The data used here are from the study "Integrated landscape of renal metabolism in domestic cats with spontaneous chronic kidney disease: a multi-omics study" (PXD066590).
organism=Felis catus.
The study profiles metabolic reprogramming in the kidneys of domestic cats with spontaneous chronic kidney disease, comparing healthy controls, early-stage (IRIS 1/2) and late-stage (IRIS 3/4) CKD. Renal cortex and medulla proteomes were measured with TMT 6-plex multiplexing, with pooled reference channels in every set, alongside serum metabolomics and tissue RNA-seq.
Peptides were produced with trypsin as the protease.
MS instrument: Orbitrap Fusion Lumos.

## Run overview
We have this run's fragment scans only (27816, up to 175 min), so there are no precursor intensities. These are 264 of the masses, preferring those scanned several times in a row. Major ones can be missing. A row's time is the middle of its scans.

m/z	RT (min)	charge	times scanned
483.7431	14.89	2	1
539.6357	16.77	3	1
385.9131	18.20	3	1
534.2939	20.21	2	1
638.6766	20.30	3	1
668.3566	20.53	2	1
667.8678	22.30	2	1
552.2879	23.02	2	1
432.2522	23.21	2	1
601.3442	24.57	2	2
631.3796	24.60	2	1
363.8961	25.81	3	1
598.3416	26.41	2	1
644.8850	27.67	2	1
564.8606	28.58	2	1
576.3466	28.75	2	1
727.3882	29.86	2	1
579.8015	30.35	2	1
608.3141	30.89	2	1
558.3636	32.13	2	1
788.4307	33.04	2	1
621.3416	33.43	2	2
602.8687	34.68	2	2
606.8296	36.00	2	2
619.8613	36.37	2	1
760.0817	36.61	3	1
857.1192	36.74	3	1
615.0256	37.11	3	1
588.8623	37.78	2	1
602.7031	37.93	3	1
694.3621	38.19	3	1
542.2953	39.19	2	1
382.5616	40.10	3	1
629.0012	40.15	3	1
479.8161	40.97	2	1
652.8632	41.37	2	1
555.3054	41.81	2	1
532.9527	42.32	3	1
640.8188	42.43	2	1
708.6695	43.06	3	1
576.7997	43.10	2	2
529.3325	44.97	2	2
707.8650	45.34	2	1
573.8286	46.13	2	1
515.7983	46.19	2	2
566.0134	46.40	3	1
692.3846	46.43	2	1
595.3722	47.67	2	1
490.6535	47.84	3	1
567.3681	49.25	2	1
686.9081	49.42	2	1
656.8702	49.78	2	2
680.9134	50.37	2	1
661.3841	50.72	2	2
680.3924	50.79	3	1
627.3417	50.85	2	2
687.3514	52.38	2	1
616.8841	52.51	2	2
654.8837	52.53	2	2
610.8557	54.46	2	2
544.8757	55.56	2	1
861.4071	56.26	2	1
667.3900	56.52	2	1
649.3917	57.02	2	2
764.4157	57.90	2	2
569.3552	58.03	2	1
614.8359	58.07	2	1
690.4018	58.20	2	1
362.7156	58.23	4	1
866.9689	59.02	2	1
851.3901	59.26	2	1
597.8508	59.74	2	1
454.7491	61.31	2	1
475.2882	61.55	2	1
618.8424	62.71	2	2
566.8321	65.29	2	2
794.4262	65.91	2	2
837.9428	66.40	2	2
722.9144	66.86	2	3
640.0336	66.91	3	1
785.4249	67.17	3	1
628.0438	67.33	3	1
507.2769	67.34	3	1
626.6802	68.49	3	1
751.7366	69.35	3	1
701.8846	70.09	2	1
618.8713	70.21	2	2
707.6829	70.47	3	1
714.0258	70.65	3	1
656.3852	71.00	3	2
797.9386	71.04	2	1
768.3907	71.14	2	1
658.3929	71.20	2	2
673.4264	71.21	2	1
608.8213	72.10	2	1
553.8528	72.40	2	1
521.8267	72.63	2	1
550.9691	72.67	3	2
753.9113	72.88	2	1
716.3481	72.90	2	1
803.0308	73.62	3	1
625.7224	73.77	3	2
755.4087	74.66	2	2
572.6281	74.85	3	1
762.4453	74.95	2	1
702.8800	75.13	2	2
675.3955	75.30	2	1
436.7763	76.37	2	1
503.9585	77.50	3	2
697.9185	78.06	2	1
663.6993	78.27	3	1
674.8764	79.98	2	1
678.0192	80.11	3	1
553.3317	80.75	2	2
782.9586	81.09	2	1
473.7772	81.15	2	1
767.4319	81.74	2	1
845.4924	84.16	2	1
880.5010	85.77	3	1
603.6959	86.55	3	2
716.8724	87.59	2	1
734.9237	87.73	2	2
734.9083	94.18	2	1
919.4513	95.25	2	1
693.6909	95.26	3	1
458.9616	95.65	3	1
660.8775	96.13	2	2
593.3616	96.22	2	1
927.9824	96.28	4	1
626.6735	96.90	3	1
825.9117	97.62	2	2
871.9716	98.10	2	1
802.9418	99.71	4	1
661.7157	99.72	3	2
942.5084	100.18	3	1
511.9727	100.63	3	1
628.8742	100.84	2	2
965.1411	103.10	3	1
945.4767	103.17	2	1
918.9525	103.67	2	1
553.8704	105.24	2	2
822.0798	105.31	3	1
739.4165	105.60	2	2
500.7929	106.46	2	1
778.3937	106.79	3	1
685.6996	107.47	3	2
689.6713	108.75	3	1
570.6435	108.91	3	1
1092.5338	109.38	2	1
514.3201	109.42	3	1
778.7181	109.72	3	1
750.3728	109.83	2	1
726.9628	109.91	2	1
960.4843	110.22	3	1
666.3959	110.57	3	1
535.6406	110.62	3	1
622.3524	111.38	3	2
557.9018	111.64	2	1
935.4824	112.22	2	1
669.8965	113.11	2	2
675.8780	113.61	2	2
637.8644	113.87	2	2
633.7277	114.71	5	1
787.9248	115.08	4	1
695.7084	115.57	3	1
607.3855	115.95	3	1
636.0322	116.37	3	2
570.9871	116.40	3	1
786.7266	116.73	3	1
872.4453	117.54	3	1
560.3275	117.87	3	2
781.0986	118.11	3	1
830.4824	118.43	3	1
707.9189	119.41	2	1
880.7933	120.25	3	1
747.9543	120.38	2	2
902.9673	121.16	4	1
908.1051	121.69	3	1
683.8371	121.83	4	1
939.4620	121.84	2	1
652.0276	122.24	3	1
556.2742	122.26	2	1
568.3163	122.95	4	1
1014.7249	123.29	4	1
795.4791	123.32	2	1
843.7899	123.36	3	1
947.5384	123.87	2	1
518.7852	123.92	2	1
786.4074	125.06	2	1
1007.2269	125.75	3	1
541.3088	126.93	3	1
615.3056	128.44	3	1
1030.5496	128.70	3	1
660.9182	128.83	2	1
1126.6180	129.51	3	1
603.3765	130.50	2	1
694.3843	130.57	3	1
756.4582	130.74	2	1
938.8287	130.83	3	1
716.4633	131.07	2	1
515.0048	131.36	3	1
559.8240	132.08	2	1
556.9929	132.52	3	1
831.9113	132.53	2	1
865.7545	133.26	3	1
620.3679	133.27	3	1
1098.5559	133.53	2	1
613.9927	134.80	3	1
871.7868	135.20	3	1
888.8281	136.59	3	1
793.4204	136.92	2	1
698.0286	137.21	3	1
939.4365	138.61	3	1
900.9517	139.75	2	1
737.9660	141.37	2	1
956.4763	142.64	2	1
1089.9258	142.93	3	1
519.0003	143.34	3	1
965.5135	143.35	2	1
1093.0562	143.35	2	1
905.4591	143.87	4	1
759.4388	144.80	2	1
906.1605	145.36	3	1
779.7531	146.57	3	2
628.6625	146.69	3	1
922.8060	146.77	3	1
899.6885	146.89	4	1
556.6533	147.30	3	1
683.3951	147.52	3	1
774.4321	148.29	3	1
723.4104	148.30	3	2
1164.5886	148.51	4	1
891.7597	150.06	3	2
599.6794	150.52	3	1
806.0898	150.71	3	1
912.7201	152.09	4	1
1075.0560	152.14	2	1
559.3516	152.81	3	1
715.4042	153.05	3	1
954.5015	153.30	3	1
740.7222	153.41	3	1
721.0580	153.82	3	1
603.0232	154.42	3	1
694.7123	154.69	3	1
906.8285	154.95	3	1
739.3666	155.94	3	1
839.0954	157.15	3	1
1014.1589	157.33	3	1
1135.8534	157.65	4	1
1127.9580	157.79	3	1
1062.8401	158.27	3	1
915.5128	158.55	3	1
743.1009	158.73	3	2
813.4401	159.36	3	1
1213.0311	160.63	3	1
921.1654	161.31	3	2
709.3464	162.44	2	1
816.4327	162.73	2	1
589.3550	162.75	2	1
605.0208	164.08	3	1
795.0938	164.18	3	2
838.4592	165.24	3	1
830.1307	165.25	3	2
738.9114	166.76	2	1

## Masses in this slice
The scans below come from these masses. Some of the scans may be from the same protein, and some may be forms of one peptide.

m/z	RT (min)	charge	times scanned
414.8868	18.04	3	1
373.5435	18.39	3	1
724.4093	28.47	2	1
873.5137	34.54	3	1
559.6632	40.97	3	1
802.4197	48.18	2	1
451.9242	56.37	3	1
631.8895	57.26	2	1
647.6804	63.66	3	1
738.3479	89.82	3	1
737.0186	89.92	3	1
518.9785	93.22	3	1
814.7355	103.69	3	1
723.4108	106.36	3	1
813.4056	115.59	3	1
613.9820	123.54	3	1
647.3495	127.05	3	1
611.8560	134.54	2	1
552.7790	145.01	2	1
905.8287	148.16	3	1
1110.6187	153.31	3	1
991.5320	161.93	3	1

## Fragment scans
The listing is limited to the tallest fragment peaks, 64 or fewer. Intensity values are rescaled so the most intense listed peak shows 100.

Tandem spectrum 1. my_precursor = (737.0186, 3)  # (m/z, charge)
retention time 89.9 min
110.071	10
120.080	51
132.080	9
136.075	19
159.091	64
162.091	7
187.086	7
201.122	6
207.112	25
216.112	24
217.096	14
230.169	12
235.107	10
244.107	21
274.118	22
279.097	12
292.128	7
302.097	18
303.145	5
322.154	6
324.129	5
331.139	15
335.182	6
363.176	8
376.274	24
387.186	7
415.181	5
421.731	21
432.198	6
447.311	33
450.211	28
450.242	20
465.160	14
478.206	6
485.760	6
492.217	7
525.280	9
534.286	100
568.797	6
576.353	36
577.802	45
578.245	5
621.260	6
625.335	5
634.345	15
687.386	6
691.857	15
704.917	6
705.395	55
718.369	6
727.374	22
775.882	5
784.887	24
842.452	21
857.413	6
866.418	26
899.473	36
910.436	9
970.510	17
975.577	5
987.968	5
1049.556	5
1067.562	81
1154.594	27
Best match: FSGWYDADLSPAGHEEAK[TMT6plex]
Certainty: very high
Lower-ranked matches: none in contention
From: Phosphoglycerate mutase (PGAM1, A0ABI7Y6N8)
Annotation:
- y8++, 534.29
- y8, 1067.56
- Imm-W, 159.09
- y4, 705.40
- Imm-F, 120.08
- y9++, 577.80
- y6, 899.47
- y3, 576.35
- y2, 447.31
- a4, 450.21
- y9, 1154.59
- y14++, 866.42
- a2, 207.11
- GW-CO internal, 216.11
- y13++, 784.89
- y1, 376.27
- b3-H2O, 274.12
- y12++, 727.37
- GW internal, 244.11
- y5++, 421.73
- y5, 842.45
- y6++, 450.24
- Imm-Y, 136.08
- DAD internal, 302.10
- y7, 970.51
- y10++, 634.35
- SGW internal, 331.14
- y11++, 691.86
- b2-H2O, 217.10
- YDAD internal, 465.16
- cleaved tag, 230.17
- YD internal, 279.10
- b2, 235.11
- Imm-H, 110.07
- y8-H2O++, 525.28
- PAGH internal, 363.18
- ADLS internal, 387.19
- b3, 292.13
- PAGHE internal, 492.22
- y7++, 485.76
- b4, 478.21
- PAGHEE internal, 621.26
- y14-H2O++, 857.41
- y12-H2O++, 718.37
- y4-H2O, 687.39
- LS internal, 201.12
- y9-H2O++, 568.80
- DADL internal, 415.18
- y8-H2O, 1049.56
- y13-H2O++, 775.88
- y16++, 987.97
- y10-H2O++, 625.34
- GHE internal, 324.13

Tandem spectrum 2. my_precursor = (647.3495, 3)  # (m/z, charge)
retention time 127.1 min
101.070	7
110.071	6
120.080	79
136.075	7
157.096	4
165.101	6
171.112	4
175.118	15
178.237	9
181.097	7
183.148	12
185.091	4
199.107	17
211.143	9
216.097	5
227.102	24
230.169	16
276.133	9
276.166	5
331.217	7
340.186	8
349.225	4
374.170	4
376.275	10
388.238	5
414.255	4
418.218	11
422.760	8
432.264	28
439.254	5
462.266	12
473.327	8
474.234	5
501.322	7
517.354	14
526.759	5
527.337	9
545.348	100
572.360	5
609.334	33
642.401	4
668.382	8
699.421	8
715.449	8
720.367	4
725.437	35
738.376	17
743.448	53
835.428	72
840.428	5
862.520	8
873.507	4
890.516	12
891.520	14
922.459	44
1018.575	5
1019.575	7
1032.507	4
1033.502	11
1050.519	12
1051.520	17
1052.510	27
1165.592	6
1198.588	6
Best match: [TMT6plex]-TTLPTFQSPEFSVTR
Certainty: very high
Lower-ranked matches: none in contention
From: Sorting nexin 5 (SNX5, A0ABI7VXB1)
Annotation:
- b3, 545.35
- Imm-F, 120.08
- y7, 835.43
- b5, 743.45
- y8, 922.46
- b5-H2O, 725.44
- y5, 609.33
- b2, 432.26
- PE internal, 227.10
- y6, 738.38
- PT internal, 199.11
- cleaved tag, 230.17
- y1, 175.12
- a3, 517.35
- y4, 462.27
- b6, 890.52
- y9, 1050.52
- LP-CO internal, 183.15
- y9-NH3, 1033.50
- y7++, 418.22
- FQ internal, 276.13
- LP internal, 211.14
- b3-H2O, 527.34
- a6, 862.52
- a5, 715.45
- PT-H2O internal, 181.10
- Imm-Q, 101.07
- b1, 331.22
- b7 13C, 1019.58
- y2, 276.17
- b7, 1018.58
- QS internal, 216.10
- PTFQ internal, 474.23
- y6-H2O, 720.37
- PEF internal, 374.17
- PT-CO internal, 171.11
- b4, 642.40
- y9-H2O, 1032.51
- SP-CO internal, 157.10
- b2-H2O, 414.26
- SP internal, 185.09

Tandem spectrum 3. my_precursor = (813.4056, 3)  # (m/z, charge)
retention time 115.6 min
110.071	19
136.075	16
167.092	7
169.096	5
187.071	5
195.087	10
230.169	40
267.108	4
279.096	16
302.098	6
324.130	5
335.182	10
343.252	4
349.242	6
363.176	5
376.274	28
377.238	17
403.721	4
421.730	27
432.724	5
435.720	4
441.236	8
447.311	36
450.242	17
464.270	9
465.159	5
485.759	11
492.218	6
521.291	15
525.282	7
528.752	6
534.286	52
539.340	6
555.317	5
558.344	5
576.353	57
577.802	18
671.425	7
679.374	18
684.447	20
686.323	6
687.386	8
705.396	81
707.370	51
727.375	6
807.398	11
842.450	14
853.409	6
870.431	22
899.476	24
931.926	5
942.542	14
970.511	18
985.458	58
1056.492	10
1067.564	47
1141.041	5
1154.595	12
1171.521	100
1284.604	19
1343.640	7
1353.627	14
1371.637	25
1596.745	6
Relative to scan 1, the neutral mass is about 229.16 Da heavier. Shared peaks include that scan's y6++, y7, y7++, y8, y8++, y9, y9++ and y12++. Shifted by that mass: that scan's b2 to 464.27, b3 to 521.29, b4 to 707.37.
Best match: [TMT6plex]-FSGWYDADLSPAGHEEAK[TMT6plex]
Certainty: very high
Lower-ranked matches: none in contention
From: Phosphoglycerate mutase (PGAM1, A0ABI7Y6N8)
Annotation:
- b8, 1171.52
- y4, 705.40
- b6, 985.46
- y3, 576.35
- y8++, 534.29
- b4, 707.37
- y8, 1067.56
- cleaved tag, 230.17
- y2, 447.31
- y1, 376.27
- y5++, 421.73
- b10, 1371.64
- y6, 899.48
- b5, 870.43
- b9, 1284.60
- Imm-H, 110.07
- y9++, 577.80
- a4, 679.37
- y7, 970.51
- y6++, 450.24
- b1, 377.24
- Imm-Y, 136.08
- YD internal, 279.10
- b3, 521.29
- y5, 842.45
- b10-H2O, 1353.63
- y9, 1154.60
- precursor-H2O+++, 807.40
- y7++, 485.76
- GH internal, 195.09
- b7, 1056.49
- b2, 464.27
- y4-H2O, 687.39
- y6-H2O++, 441.24
- a10, 1343.64
- GH-CO internal, 167.09
- y8-H2O++, 525.28
- DAD internal, 302.10
- y12++, 727.38
- PAGHE internal, 492.22
- b13, 1596.75
- a1, 349.24
- YDAD internal, 465.16
- DA internal, 187.07
- PAGH internal, 363.18
- PA internal, 169.10
- b15++, 931.93
- GHE internal, 324.13
- y3-H2O, 558.34
- HE internal, 267.11

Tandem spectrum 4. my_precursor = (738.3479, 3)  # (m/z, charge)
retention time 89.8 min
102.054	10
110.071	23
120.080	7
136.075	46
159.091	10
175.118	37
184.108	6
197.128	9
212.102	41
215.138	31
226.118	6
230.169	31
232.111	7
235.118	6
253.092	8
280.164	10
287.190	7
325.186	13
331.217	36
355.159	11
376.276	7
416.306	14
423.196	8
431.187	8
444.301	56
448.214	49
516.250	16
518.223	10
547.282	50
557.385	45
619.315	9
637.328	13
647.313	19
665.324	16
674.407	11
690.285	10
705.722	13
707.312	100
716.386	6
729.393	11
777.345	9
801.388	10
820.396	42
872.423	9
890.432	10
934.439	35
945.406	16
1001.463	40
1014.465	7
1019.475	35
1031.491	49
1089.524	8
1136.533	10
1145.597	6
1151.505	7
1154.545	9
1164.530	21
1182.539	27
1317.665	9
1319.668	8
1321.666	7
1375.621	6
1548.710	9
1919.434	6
Best match: ELGLDHPGAEYPNIC[Carbamidomethyl]VGTDR
Certainty: very high
Lower-ranked matches: none in contention
From: Uridine phosphorylase 1 (UPP1, A0ABI7XSI2)
Annotation:
- y6, 707.31
- y5, 547.28
- y4, 448.21
- y9, 1031.49
- Imm-Y, 136.08
- y7, 820.40
- PN internal, 212.10
- b10-H2O, 1001.46
- y1, 175.12
- y8, 934.44
- b10, 1019.48
- a2, 215.14
- b11, 1182.54
- Imm-H, 110.07
- b11-H2O, 1164.53
- b6-H2O, 647.31
- y9++, 516.25
- b6, 665.32
- a6, 637.33
- PNI internal, 325.19
- PGAE internal, 355.16
- b8-H2O, 801.39
- b9, 890.43
- a1, 102.05
- PGAEY internal, 518.22
- y6-NH3, 690.29
- a11, 1154.55
- b9-H2O, 872.42
- y14, 1548.71
- GLDH internal, 423.20
- DH internal, 253.09
- y4-NH3, 431.19
- y9-NH3, 1014.47
- HP internal, 235.12
- PGA internal, 226.12
- PN-CO internal, 184.11
- b13-H2O, 1375.62

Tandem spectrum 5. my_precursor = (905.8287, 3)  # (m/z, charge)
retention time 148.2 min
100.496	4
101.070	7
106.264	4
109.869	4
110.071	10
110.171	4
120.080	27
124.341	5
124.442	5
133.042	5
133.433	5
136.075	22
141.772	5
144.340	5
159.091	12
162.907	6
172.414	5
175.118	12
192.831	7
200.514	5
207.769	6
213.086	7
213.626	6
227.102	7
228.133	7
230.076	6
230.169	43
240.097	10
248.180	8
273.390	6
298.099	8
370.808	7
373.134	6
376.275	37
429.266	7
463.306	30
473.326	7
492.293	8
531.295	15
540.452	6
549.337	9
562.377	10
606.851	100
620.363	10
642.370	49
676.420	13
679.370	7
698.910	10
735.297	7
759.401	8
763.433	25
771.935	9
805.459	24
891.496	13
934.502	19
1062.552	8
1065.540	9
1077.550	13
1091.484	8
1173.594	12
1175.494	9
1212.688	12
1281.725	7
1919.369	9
Best match: [TMT6plex]-RTPMGIVLDALEQQEENVSK[TMT6plex]
Certainty: very high
Lower-ranked matches: none in contention
From: PRA1 family protein (ARL6IP5, A0ABI7W5B2)
Annotation:
- b9++, 606.85
- b10++, 642.37
- cleaved tag, 230.17
- y1, 376.28
- y2, 463.31
- b12++, 763.43
- y5, 805.46
- y6, 934.50
- b17++, 1077.55
- b14++, 891.50
- y4, 676.42
- b9, 1212.69
- y8-NH3, 1173.59
- y3, 562.38
- b11++, 698.91
- b8++, 549.34
- y7, 1062.55
- Imm-Q, 101.07
- EEN internal, 373.13

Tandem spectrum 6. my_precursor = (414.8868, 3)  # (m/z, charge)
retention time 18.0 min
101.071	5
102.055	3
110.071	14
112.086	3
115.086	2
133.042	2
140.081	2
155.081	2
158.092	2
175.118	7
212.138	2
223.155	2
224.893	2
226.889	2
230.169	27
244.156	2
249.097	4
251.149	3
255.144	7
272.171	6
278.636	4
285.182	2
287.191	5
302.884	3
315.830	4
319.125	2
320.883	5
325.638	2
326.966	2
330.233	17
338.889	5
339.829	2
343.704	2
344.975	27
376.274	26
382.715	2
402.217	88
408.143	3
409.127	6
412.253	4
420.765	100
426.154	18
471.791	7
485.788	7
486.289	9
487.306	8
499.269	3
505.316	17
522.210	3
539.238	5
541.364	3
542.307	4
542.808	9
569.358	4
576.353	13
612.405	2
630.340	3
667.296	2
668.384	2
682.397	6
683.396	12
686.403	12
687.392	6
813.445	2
Best match: C[Carbamidomethyl]QHLQAEK[TMT6plex]
Certainty: very high
Lower-ranked matches: none in contention
From: Myosin-9 (MYH9, A0ABI7YXZ1)
Annotation:
- cleaved tag, 230.17
- y1, 376.27
- b3, 426.15
- y2, 505.32
- Imm-H, 110.07
- y3, 576.35
- y4-H2O, 686.40
- y2-H2O, 487.31
- b3-NH3, 409.13
- Imm-Q, 101.07
- b4, 539.24
- b4-NH3, 522.21
- Imm-E, 102.06
- b3-H2O, 408.14
- a1, 133.04
- y2-H2O++, 244.16
- y4-H2O++, 343.70
- b5, 667.30
- b5-NH3++, 325.64

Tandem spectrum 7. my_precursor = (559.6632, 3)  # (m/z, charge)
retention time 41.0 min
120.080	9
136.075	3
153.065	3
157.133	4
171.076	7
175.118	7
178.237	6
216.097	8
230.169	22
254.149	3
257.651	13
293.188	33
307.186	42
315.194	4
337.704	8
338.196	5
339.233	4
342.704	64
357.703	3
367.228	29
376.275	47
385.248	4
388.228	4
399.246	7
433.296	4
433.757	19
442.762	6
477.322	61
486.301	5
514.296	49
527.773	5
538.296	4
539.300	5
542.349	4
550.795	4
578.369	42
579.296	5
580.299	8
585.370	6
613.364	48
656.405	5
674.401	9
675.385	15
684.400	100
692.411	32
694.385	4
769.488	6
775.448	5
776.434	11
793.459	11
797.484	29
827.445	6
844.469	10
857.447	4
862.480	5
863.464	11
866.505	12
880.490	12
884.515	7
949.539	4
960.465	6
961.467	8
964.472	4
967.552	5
Best match: [TMT6plex]-HFVALSTNTTK[TMT6plex]
Certainty: very high
Lower-ranked matches: none in contention
From: Glucose-6-phosphate isomerase (GPI, A0ABI7XMM7)
Annotation:
- b4, 684.40
- b4++, 342.70
- y2, 477.32
- b2, 514.30
- b3, 613.36
- y1, 376.28
- y3, 578.37
- b3++, 307.19
- y4, 692.41
- b5, 797.48
- b1, 367.23
- cleaved tag, 230.17
- b6-H2O++, 433.76
- y4-NH3, 675.39
- b2++, 257.65
- y6, 880.49
- b6-H2O, 866.51
- y6-NH3, 863.46
- y5-NH3, 776.43
- y5, 793.46
- y4-H2O, 674.40
- Imm-F, 120.08
- y4-H2O++, 337.70
- TN internal, 216.10
- b5++, 399.25
- b6, 884.52
- a3, 585.37
- a5, 769.49
- b6++, 442.76
- a4, 656.41
- b7-H2O, 967.55
- y4-NH3++, 338.20
- y5-H2O, 775.45
- a2, 486.30
- y6-H2O, 862.48
- y5-H2O++, 388.23
- a1, 339.23

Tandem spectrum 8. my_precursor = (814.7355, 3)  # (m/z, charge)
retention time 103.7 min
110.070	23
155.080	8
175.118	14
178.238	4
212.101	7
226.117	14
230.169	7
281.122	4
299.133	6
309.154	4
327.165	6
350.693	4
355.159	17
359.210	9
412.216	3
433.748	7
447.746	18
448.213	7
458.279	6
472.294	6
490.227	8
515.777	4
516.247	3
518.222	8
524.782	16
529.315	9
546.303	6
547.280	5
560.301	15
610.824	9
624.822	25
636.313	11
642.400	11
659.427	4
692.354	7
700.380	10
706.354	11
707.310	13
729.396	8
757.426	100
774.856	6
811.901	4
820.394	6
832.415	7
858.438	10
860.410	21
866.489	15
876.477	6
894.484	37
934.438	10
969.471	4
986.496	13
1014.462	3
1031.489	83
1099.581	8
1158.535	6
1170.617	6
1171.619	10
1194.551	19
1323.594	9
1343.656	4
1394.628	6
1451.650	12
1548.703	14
Relative to scan 4, this peptide measures about 229.16 Da heavier. Recurring here: that scan's y4, y5, y6, y7, y8, y9, y9++ and y14. Shifted by that mass: scan 4's b6 to 894.48.
Best match: [TMT6plex]-ELGLDHPGAEYPNIC[Carbamidomethyl]VGTDR
Certainty: very high
Lower-ranked matches: none in contention
From: Uridine phosphorylase 1 (UPP1, A0ABI7XSI2)
Annotation:
- b5, 757.43
- y9, 1031.49
- b6, 894.48
- b10++, 624.82
- Imm-H, 110.07
- y10, 1194.55
- b6++, 447.75
- PGAE internal, 355.16
- b8++, 524.78
- a6, 866.49
- b9++, 560.30
- PGA internal, 226.12
- y1, 175.12
- y14, 1548.70
- y6, 707.31
- y13, 1451.65
- b11++, 706.35
- b4, 642.40
- y8, 934.44
- y11, 1323.59
- b1, 359.21
- b3, 529.32
- PG internal, 155.08
- PGAEY internal, 518.22
- y4, 448.21
- cleaved tag, 230.17
- PN internal, 212.10
- b2, 472.29
- y7, 820.39
- b6-H2O, 876.48
- y12, 1394.63
- y14++, 774.86
- y5, 547.28
- b13++, 811.90
- b8-H2O++, 515.78
- y9++, 516.25
- y9-NH3, 1014.46

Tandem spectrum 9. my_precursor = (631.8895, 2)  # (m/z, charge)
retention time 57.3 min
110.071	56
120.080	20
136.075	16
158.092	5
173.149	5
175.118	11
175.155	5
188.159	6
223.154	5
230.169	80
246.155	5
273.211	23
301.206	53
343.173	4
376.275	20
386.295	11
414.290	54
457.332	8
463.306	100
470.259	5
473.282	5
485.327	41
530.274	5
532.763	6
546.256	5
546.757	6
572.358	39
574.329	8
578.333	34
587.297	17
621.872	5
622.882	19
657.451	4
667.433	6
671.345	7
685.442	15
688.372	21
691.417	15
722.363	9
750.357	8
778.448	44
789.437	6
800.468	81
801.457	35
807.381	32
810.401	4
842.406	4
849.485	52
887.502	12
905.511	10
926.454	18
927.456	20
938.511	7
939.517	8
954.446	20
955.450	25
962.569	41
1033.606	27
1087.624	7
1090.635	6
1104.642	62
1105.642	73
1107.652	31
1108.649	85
Best match: unassigned

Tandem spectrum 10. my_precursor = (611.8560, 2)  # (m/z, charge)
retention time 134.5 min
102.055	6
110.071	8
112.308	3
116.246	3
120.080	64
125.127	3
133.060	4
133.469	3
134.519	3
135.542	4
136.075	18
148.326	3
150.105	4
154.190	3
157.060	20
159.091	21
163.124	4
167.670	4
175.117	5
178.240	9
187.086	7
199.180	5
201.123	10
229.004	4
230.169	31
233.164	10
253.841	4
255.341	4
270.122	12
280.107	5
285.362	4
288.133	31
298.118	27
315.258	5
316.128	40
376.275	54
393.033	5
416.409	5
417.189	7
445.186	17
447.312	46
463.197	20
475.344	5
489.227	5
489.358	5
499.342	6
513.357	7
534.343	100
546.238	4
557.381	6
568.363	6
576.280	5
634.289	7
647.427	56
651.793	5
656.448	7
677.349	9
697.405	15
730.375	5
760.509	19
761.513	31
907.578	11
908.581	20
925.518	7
Best match: EWFLLSAK[TMT6plex]
Certainty: very high
Lower-ranked matches: none in contention
From: Glucose-6-phosphate isomerase (GPI, A0ABI7XMM7)
Annotation:
- y3, 534.34
- Imm-F, 120.08
- y4, 647.43
- y1, 376.28
- y2, 447.31
- b2, 316.13
- cleaved tag, 230.17
- a2, 288.13
- b2-H2O, 298.12
- Imm-W, 159.09
- b3, 463.20
- y5, 760.51
- b3-H2O, 445.19
- y6, 907.58
- LS internal, 201.12
- a1, 102.06
- b4, 576.28

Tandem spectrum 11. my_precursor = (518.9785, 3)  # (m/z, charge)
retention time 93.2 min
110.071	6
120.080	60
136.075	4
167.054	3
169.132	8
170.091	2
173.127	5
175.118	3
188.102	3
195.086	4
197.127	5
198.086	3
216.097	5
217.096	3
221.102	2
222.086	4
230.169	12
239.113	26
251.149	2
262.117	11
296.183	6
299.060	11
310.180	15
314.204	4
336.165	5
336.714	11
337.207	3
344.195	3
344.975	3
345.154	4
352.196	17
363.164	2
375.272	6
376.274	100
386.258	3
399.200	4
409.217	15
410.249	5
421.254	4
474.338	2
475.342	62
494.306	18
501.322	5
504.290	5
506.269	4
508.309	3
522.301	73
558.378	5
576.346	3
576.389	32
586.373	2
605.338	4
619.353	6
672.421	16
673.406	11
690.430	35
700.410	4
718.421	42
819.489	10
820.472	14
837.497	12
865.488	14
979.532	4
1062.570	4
Best match: unknown

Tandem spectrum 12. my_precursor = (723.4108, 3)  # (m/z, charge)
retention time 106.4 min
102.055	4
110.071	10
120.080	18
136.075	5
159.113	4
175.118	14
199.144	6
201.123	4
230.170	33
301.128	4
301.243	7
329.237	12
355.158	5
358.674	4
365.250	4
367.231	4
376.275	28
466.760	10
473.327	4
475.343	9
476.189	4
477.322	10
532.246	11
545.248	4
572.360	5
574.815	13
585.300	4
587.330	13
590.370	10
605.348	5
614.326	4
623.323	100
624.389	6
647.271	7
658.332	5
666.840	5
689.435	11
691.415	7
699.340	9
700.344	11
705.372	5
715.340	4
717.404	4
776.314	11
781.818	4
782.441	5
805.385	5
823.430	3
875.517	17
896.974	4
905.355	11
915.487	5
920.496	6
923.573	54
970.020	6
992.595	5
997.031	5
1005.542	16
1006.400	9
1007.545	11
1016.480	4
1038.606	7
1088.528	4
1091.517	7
Best match: [TMT6plex]-VFEGNRPTN[Deamidated]SIVFTK[TMT6plex]
Certainty: very high
Lower-ranked matches: none in contention
From: Glucose-6-phosphate isomerase (GPI, A0ABI7XMM7)
Annotation:
- b9++, 623.32
- y6, 923.57
- cleaved tag, 230.17
- y1, 376.28
- Imm-F, 120.08
- b1, 329.24
- y2, 477.32
- b6++, 466.76
- a1, 301.24
- y7, 1038.61
- y14++, 920.50
- y3, 624.39
- b3, 605.35
- y12++, 782.44
- b10-NH3++, 658.33
- b10++, 666.84
- b6-NH3, 915.49
- b14++, 896.97
- SI internal, 201.12
- precursor-H2O+++, 717.40
- Imm-E, 102.06

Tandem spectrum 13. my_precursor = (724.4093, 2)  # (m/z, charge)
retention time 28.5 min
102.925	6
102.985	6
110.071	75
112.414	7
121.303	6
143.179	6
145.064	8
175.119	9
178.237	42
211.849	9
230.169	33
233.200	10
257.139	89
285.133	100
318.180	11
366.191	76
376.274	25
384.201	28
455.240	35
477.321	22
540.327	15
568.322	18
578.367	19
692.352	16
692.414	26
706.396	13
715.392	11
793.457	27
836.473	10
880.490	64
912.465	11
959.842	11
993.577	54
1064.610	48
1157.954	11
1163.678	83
Compared with scan 7, the neutral mass is about 229.16 Da lighter. Shared peaks include that scan's y1, y2, y3, y4, y5 and y6. Moved by the same mass: that scan's b2 to 285.13, b3 to 384.20, b4 to 455.24, b5 to 568.32.
Best match: HFVALSTNTTK[TMT6plex]
Certainty: very high
Lower-ranked matches: none in contention
From: Glucose-6-phosphate isomerase (GPI, A0ABI7XMM7)
Annotation:
- b2, 285.13
- a2, 257.14
- y9, 1163.68
- b3-H2O, 366.19
- Imm-H, 110.07
- y6, 880.49
- y7, 993.58
- y8, 1064.61
- b4, 455.24
- cleaved tag, 230.17
- b3, 384.20
- y5, 793.46
- y4, 692.41
- y1, 376.27
- y2, 477.32
- y3, 578.37
- b5, 568.32
- a5, 540.33
- FVA internal, 318.18

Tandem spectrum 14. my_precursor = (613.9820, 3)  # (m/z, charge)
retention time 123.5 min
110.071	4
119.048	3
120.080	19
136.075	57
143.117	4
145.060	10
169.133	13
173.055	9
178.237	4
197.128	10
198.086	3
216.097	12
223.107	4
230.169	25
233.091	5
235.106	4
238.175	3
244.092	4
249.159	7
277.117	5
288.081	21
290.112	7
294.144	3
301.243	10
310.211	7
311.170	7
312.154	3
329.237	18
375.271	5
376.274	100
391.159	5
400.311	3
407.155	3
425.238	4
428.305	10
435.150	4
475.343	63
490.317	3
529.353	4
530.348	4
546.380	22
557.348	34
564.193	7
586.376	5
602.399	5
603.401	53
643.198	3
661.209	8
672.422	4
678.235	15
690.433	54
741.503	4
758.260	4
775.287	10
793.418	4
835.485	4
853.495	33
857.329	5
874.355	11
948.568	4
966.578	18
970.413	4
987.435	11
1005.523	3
Best match: DGDFENPVLYSGAVK[TMT6plex]
Certainty: very high
Lower-ranked matches: none in contention
From: Endoplasmic reticulum resident protein 29 (ERP29, A0ABI8AEB0)
Annotation:
- y1, 376.27
- y2, 475.34
- Imm-Y, 136.08
- y5, 690.43
- y4, 603.40
- y6, 853.50
- cleaved tag, 230.17
- y3, 546.38
- b3, 288.08
- Imm-F, 120.08
- y7, 966.58
- b6, 678.24
- PV-CO internal, 169.13
- SGA internal, 216.10
- b8, 874.36
- b9, 987.44
- PV internal, 197.13
- b7, 775.29
- a2, 145.06
- b2, 173.06
- b6-NH3, 661.21
- PVL internal, 310.21
- b5, 564.19
- NPV internal, 311.17
- b8-NH3, 857.33
- y4-NH3, 586.38
- FE internal, 277.12
- FEN internal, 391.16
- b7-NH3, 758.26
- y5-H2O, 672.42
- y6-H2O, 835.49
- y7-H2O, 948.57
- b9-NH3, 970.41
- y3-NH3, 529.35
- b4, 435.15
- EN internal, 244.09
- a4, 407.16
- SGA-H2O internal, 198.09
- y2++, 238.18

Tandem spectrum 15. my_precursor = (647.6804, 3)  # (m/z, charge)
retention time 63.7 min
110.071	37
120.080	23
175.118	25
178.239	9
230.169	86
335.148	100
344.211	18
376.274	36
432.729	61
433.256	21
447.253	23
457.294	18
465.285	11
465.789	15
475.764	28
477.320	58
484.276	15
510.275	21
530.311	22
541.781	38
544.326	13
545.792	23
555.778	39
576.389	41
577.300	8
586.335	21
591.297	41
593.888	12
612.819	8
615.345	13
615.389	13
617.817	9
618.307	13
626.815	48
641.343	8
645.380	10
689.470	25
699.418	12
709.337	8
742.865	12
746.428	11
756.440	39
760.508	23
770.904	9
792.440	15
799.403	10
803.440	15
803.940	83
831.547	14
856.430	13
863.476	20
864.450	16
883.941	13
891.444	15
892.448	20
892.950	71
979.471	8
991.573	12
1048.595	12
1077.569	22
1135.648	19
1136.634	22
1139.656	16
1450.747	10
Best match: [TMT6plex]-NLSTFAVDGK[TMT6plex]DC[Carbamidomethyl]R
Certainty: very high
Lower-ranked matches: none in contention
From: ES1 protein homolog, mitochondrial (A0ABI7YVD9)
Annotation:
- y2, 335.15
- cleaved tag, 230.17
- b11++, 803.94
- y5++, 432.73
- y1, 175.12
- Imm-F, 120.08
- b8, 1077.57
- DGK[TMT6plex] internal, 530.31
- b6, 863.48
- b2, 457.29
- b1, 344.21
- y5, 864.45
- b5, 792.44
- b3, 544.33
- y11++, 742.87
- b10++, 746.43
- y12++, 799.40
- y6, 979.47
Another precursor seems to contribute: [TMT6plex]-VQELGHGC[Carbamidomethyl]AALVTK[TMT6plex] (3+), giving y1 376.27, y2 477.32, y3 576.39, b3 586.34, y4 689.47, b4 699.42, b5 756.44, y5 760.51, y6 831.55, y7 991.57, y8 1048.60

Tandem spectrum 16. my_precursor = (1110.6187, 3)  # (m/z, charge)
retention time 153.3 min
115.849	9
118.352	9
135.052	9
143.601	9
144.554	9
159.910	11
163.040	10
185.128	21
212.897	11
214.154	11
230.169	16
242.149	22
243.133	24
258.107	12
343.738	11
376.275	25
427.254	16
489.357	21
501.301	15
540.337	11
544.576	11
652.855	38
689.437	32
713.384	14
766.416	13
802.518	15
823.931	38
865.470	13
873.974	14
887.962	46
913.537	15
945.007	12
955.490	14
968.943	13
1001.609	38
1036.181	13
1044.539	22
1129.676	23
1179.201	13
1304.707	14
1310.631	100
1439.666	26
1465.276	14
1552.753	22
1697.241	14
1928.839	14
Best match: [TMT6plex]-K[TMT6plex]LEGDSTDLNDQIAELQAQIAELK[TMT6plex]
Certainty: high
Lower-ranked matches: none in contention
From: Myosin-9 (MYH9, A0ABI7YXZ1)
Annotation:
- b12++, 887.96
- b11++, 823.93
- b8++, 652.86
- b5, 1001.61
- y4, 689.44
- y1, 376.28
- y8, 1129.68
- b15++, 1044.54
- y2, 489.36
- IAEL internal, 427.25
- cleaved tag, 230.17
- b5++, 501.30
- y5, 802.52
- b8, 1304.71
- b10++, 766.42

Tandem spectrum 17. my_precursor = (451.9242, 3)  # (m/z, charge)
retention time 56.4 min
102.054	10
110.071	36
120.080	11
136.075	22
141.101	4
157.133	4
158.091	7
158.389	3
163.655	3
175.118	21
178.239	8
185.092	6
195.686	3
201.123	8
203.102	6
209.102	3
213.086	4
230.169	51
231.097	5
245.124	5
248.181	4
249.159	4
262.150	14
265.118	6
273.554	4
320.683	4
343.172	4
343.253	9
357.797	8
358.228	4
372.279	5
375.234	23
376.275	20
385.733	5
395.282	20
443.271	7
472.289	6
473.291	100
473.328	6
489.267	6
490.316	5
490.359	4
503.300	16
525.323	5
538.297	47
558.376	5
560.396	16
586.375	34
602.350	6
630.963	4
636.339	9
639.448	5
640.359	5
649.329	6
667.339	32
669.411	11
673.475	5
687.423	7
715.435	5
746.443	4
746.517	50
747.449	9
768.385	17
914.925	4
Best match: K[TMT6plex]DLTEYLSR
Certainty: very high
Lower-ranked matches: none in contention
From: RRM domain-containing protein (HNRNPDL, A0ABI7Z3V7)
Annotation:
- b2, 473.29
- cleaved tag, 230.17
- y4, 538.30
- b3, 586.38
- y5, 667.34
- y3, 375.23
- Imm-Y, 136.08
- y1, 175.12
- y6, 768.39
- y2, 262.15
- b4-H2O, 669.41
- Imm-E, 102.05
- LS internal, 201.12
- b4, 687.42
- y1-NH3, 158.09
- TE-CO internal, 203.10
- y5-H2O, 649.33
- a3, 558.38
- y2-NH3, 245.12
- TE internal, 231.10
- TE-H2O internal, 213.09

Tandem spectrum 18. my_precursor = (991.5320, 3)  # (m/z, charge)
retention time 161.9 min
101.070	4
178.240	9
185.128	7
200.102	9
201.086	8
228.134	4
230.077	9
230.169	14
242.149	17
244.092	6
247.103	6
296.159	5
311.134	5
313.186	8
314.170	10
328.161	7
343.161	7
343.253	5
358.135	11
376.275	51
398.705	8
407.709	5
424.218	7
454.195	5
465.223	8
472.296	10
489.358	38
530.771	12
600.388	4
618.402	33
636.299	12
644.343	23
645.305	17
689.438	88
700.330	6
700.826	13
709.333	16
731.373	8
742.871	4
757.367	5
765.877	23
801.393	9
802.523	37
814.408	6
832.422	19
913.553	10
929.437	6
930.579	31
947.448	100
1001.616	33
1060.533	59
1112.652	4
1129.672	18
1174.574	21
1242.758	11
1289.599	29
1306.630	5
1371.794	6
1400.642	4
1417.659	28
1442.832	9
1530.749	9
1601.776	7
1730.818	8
Relative to scan 16, the neutral mass is about 357.26 Da lighter. Recurring here: scan 16's y1, y2, y4, y5 and y8. Shifted by that mass: that scan's b5 to 644.34 (b4 here), b8 to 947.45 (b7 here).
Best match: [TMT6plex]-LEGDSTDLNDQIAELQAQIAELK[TMT6plex]
Certainty: very high
Lower-ranked matches: none in contention
From: Myosin-9 (MYH9, A0ABI7YXZ1)
Annotation:
- b7, 947.45
- y4, 689.44
- b8, 1060.53
- y1, 376.28
- y2, 489.36
- y5, 802.52
- y7, 1001.62
- y3, 618.40
- y6, 930.58
- b10, 1289.60
- b11, 1417.66
- b4, 644.34
- b9, 1174.57
- b6, 832.42
- y8, 1129.67
- QI internal, 242.15
- cleaved tag, 230.17
- NDQ internal, 358.14
- y9, 1242.76
- b2, 472.30
- IAE internal, 314.17
- y6-NH3, 913.55
- ND internal, 230.08
- b12, 1530.75
- y11, 1442.83
- QA internal, 200.10
- b14, 1730.82
- QIA internal, 313.19
- AE internal, 201.09
- b5, 731.37
- QAQ internal, 328.16
- DLN internal, 343.16
- IA internal, 185.13
- b13, 1601.78
- b7-H2O, 929.44
- b6-H2O, 814.41
- y10, 1371.79
- DQ internal, 244.09
- b1, 343.25
- IAE-H2O internal, 296.16
- y3-H2O, 600.39
- LN internal, 228.13
- b11-NH3, 1400.64
- Imm-Q, 101.07
- y8-NH3, 1112.65

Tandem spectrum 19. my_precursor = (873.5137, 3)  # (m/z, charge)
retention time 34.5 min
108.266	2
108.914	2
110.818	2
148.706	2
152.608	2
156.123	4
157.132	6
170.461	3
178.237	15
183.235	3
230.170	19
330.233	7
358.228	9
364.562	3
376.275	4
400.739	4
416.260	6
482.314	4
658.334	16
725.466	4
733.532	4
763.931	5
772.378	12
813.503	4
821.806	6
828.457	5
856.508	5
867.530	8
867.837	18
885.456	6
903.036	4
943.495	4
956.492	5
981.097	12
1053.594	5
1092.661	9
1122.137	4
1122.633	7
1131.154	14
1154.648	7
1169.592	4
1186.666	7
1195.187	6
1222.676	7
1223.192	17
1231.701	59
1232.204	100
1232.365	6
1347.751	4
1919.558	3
Best match: [TMT6plex]-QGQDNLANVK[TMT6plex]ETEK[TMT6plex]K[TMT6plex]
Certainty: very high
Lower-ranked matches: none in contention
From: Endoplasmic reticulum resident protein 29 (ERP29, A0ABI8AEB0)
Annotation:
- cleaved tag, 230.17
- precursor-NH3+++, 867.84
- b4, 658.33
- y14++, 1131.15
- b5, 772.38
- y11++, 981.10
- b1, 358.23
- y5, 1092.66
- y9++, 867.53
- a1, 330.23
- y14-NH3++, 1122.63
- b6, 885.46
- b11++, 828.46
- b10++, 763.93
- b7, 956.49
- y6++, 725.47
- y1, 376.28
- b9, 1169.59
- y2, 733.53
- b13++, 943.50
- b14++, 1122.14
- y4++, 482.31

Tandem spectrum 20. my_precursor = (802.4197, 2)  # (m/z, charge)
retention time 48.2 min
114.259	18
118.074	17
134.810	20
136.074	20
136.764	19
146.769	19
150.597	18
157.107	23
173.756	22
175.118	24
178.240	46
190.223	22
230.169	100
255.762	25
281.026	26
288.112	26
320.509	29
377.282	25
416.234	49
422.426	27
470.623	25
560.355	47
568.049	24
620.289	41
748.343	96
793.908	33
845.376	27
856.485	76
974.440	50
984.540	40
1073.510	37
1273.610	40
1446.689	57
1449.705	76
Best match: [TMT6plex]-TC[Carbamidomethyl]EQPEVVLGSR
Certainty: very high
Lower-ranked matches: none in contention
From: Drebrin like (A0ABI7X5Z9)
Annotation:
- cleaved tag, 230.17
- b4, 748.34
- y8, 856.49
- b6, 974.44
- b3, 620.29
- y11, 1273.61
- y9, 984.54
- b7, 1073.51
- precursor-NH3++, 793.91
- y1, 175.12
- y1-H2O, 157.11

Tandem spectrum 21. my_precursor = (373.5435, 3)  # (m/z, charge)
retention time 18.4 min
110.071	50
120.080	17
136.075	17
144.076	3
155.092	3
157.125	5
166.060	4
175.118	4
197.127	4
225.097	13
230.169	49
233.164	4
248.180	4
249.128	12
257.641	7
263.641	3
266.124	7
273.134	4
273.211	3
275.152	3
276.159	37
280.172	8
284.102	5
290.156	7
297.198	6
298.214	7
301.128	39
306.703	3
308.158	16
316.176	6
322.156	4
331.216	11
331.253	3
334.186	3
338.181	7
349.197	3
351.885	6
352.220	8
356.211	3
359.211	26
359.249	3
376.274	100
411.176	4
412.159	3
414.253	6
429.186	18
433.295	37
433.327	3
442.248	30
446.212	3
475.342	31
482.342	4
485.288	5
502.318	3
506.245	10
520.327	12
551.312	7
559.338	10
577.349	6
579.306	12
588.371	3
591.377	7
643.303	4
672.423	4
Best match: YHQIGSGK[TMT6plex]
Certainty: very high
Lower-ranked matches: none in contention
From: RRM domain-containing protein (HNRNPDL, A0ABI7Z3V7)
Annotation:
- y1, 376.27
- Imm-H, 110.07
- cleaved tag, 230.17
- b2, 301.13
- y2, 433.30
- b3, 429.19
- Imm-Y, 136.08
- y3, 520.33
- y4-H2O, 559.34
- y4-H2O++, 280.17
- HQ internal, 266.12
- y4, 577.35
- a2, 273.13
- y5-H2O, 672.42
- b3-H2O, 411.18
- b3-NH3, 412.16
- y3-H2O, 502.32
- y1-NH3, 359.25

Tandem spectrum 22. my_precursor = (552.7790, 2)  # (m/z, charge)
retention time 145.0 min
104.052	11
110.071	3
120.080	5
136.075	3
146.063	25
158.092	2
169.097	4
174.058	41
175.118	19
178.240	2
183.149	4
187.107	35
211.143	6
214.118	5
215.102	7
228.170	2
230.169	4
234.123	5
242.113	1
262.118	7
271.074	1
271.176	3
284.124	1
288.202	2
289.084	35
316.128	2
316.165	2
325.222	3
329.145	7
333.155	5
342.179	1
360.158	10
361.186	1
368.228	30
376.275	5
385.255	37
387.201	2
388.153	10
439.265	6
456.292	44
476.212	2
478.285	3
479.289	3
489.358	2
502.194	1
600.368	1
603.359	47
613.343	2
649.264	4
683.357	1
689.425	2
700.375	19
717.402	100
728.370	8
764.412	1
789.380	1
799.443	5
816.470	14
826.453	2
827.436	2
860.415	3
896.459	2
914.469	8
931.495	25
Best match: [Acetyl]-MDVNFAPLR
Certainty: very high
Lower-ranked matches: none in contention
From: PRA1 family protein (ARL6IP5, A0ABI7W5B2)
Annotation:
- y6, 717.40
- y5, 603.36
- y4, 456.29
- b1, 174.06
- y3, 385.26
- b2, 289.08
- DV-CO internal, 187.11
- y3-NH3, 368.23
- y8, 931.50
- a1, 146.06
- y1, 175.12
- y6-NH3, 700.38
- y7, 816.47
- Imm-M, 104.05
- a3, 360.16
- b3, 388.15
- y8-NH3, 914.47
- DVN internal, 329.15
- DV internal, 215.10
- NF internal, 262.12
- y4-NH3, 439.27
- PL internal, 211.14
- VN internal, 214.12
- y7-NH3, 799.44
- NFA internal, 333.16
- Imm-F, 120.08
- NF-CO internal, 234.12
- AP internal, 169.10
- b5, 649.26
- PL-CO internal, 183.15
- y2-NH3, 271.18
- FAP internal, 316.17
- y2, 288.20
- DVNF internal, 476.21
- y1-NH3, 158.09
- VNF internal, 361.19
- b2-H2O, 271.07
- b4, 502.19

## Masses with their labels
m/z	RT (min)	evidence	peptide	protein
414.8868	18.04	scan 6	C[Carbamidomethyl]QHLQAEK[TMT6plex]	MYH9
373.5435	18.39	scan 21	YHQIGSGK[TMT6plex]	HNRNPDL
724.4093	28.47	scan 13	HFVALSTNTTK[TMT6plex]	GPI
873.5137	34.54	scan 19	[TMT6plex]-QGQDNLANVK[TMT6plex]ETEK[TMT6plex]K[TMT6plex]	ERP29
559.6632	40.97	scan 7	[TMT6plex]-HFVALSTNTTK[TMT6plex]	GPI
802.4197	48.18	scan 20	[TMT6plex]-TC[Carbamidomethyl]EQPEVVLGSR	Drebrin like (A0ABI7X5Z9)
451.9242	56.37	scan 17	K[TMT6plex]DLTEYLSR	HNRNPDL
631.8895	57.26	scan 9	no label	-
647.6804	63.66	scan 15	[TMT6plex]-NLSTFAVDGK[TMT6plex]DC[Carbamidomethyl]R	ES1 protein homolog, mitochondrial (A0ABI7YVD9)
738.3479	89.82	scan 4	ELGLDHPGAEYPNIC[Carbamidomethyl]VGTDR	UPP1
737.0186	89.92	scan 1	FSGWYDADLSPAGHEEAK[TMT6plex]	PGAM1
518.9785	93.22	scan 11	no label	-
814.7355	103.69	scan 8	[TMT6plex]-ELGLDHPGAEYPNIC[Carbamidomethyl]VGTDR	UPP1
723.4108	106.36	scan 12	[TMT6plex]-VFEGNRPTN[Deamidated]SIVFTK[TMT6plex]	GPI
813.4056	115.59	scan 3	[TMT6plex]-FSGWYDADLSPAGHEEAK[TMT6plex]	PGAM1
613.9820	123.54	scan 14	DGDFENPVLYSGAVK[TMT6plex]	ERP29
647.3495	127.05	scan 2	[TMT6plex]-TTLPTFQSPEFSVTR	SNX5
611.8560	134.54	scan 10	EWFLLSAK[TMT6plex]	GPI
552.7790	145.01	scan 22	[Acetyl]-MDVNFAPLR	ARL6IP5
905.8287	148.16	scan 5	[TMT6plex]-RTPMGIVLDALEQQEENVSK[TMT6plex]	ARL6IP5
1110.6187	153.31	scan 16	[TMT6plex]-K[TMT6plex]LEGDSTDLNDQIAELQAQIAELK[TMT6plex]	MYH9
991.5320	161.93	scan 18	[TMT6plex]-LEGDSTDLNDQIAELQAQIAELK[TMT6plex]	MYH9

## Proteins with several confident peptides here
- Scans 5 and 22: 2 peptides of PRA1 family protein (ARL6IP5, A0ABI7W5B2). These scans cover residues 1-9 and 159-178 of its 188 residues.
- Scans 6, 16 and 18: 3 peptides of Myosin-9 (MYH9, A0ABI7YXZ1). These scans cover residues 952-959 and 1073-1096 of its 1981 residues.
- Scans 7, 10, 12 and 13: 3 peptides of Glucose-6-phosphate isomerase (GPI, A0ABI7XMM7). These scans cover residues 307-314, 322-332 and 547-561 of its 638 residues.
- Scans 14 and 19: 2 peptides of Endoplasmic reticulum resident protein 29 (ERP29, A0ABI8AEB0). These scans cover residues 123-137 and 183-197 of its 261 residues.
- Scans 17 and 21: 2 peptides of RRM domain-containing protein (HNRNPDL, A0ABI7Z3V7). These scans cover residues 162-170 and 295-302 of its 420 residues.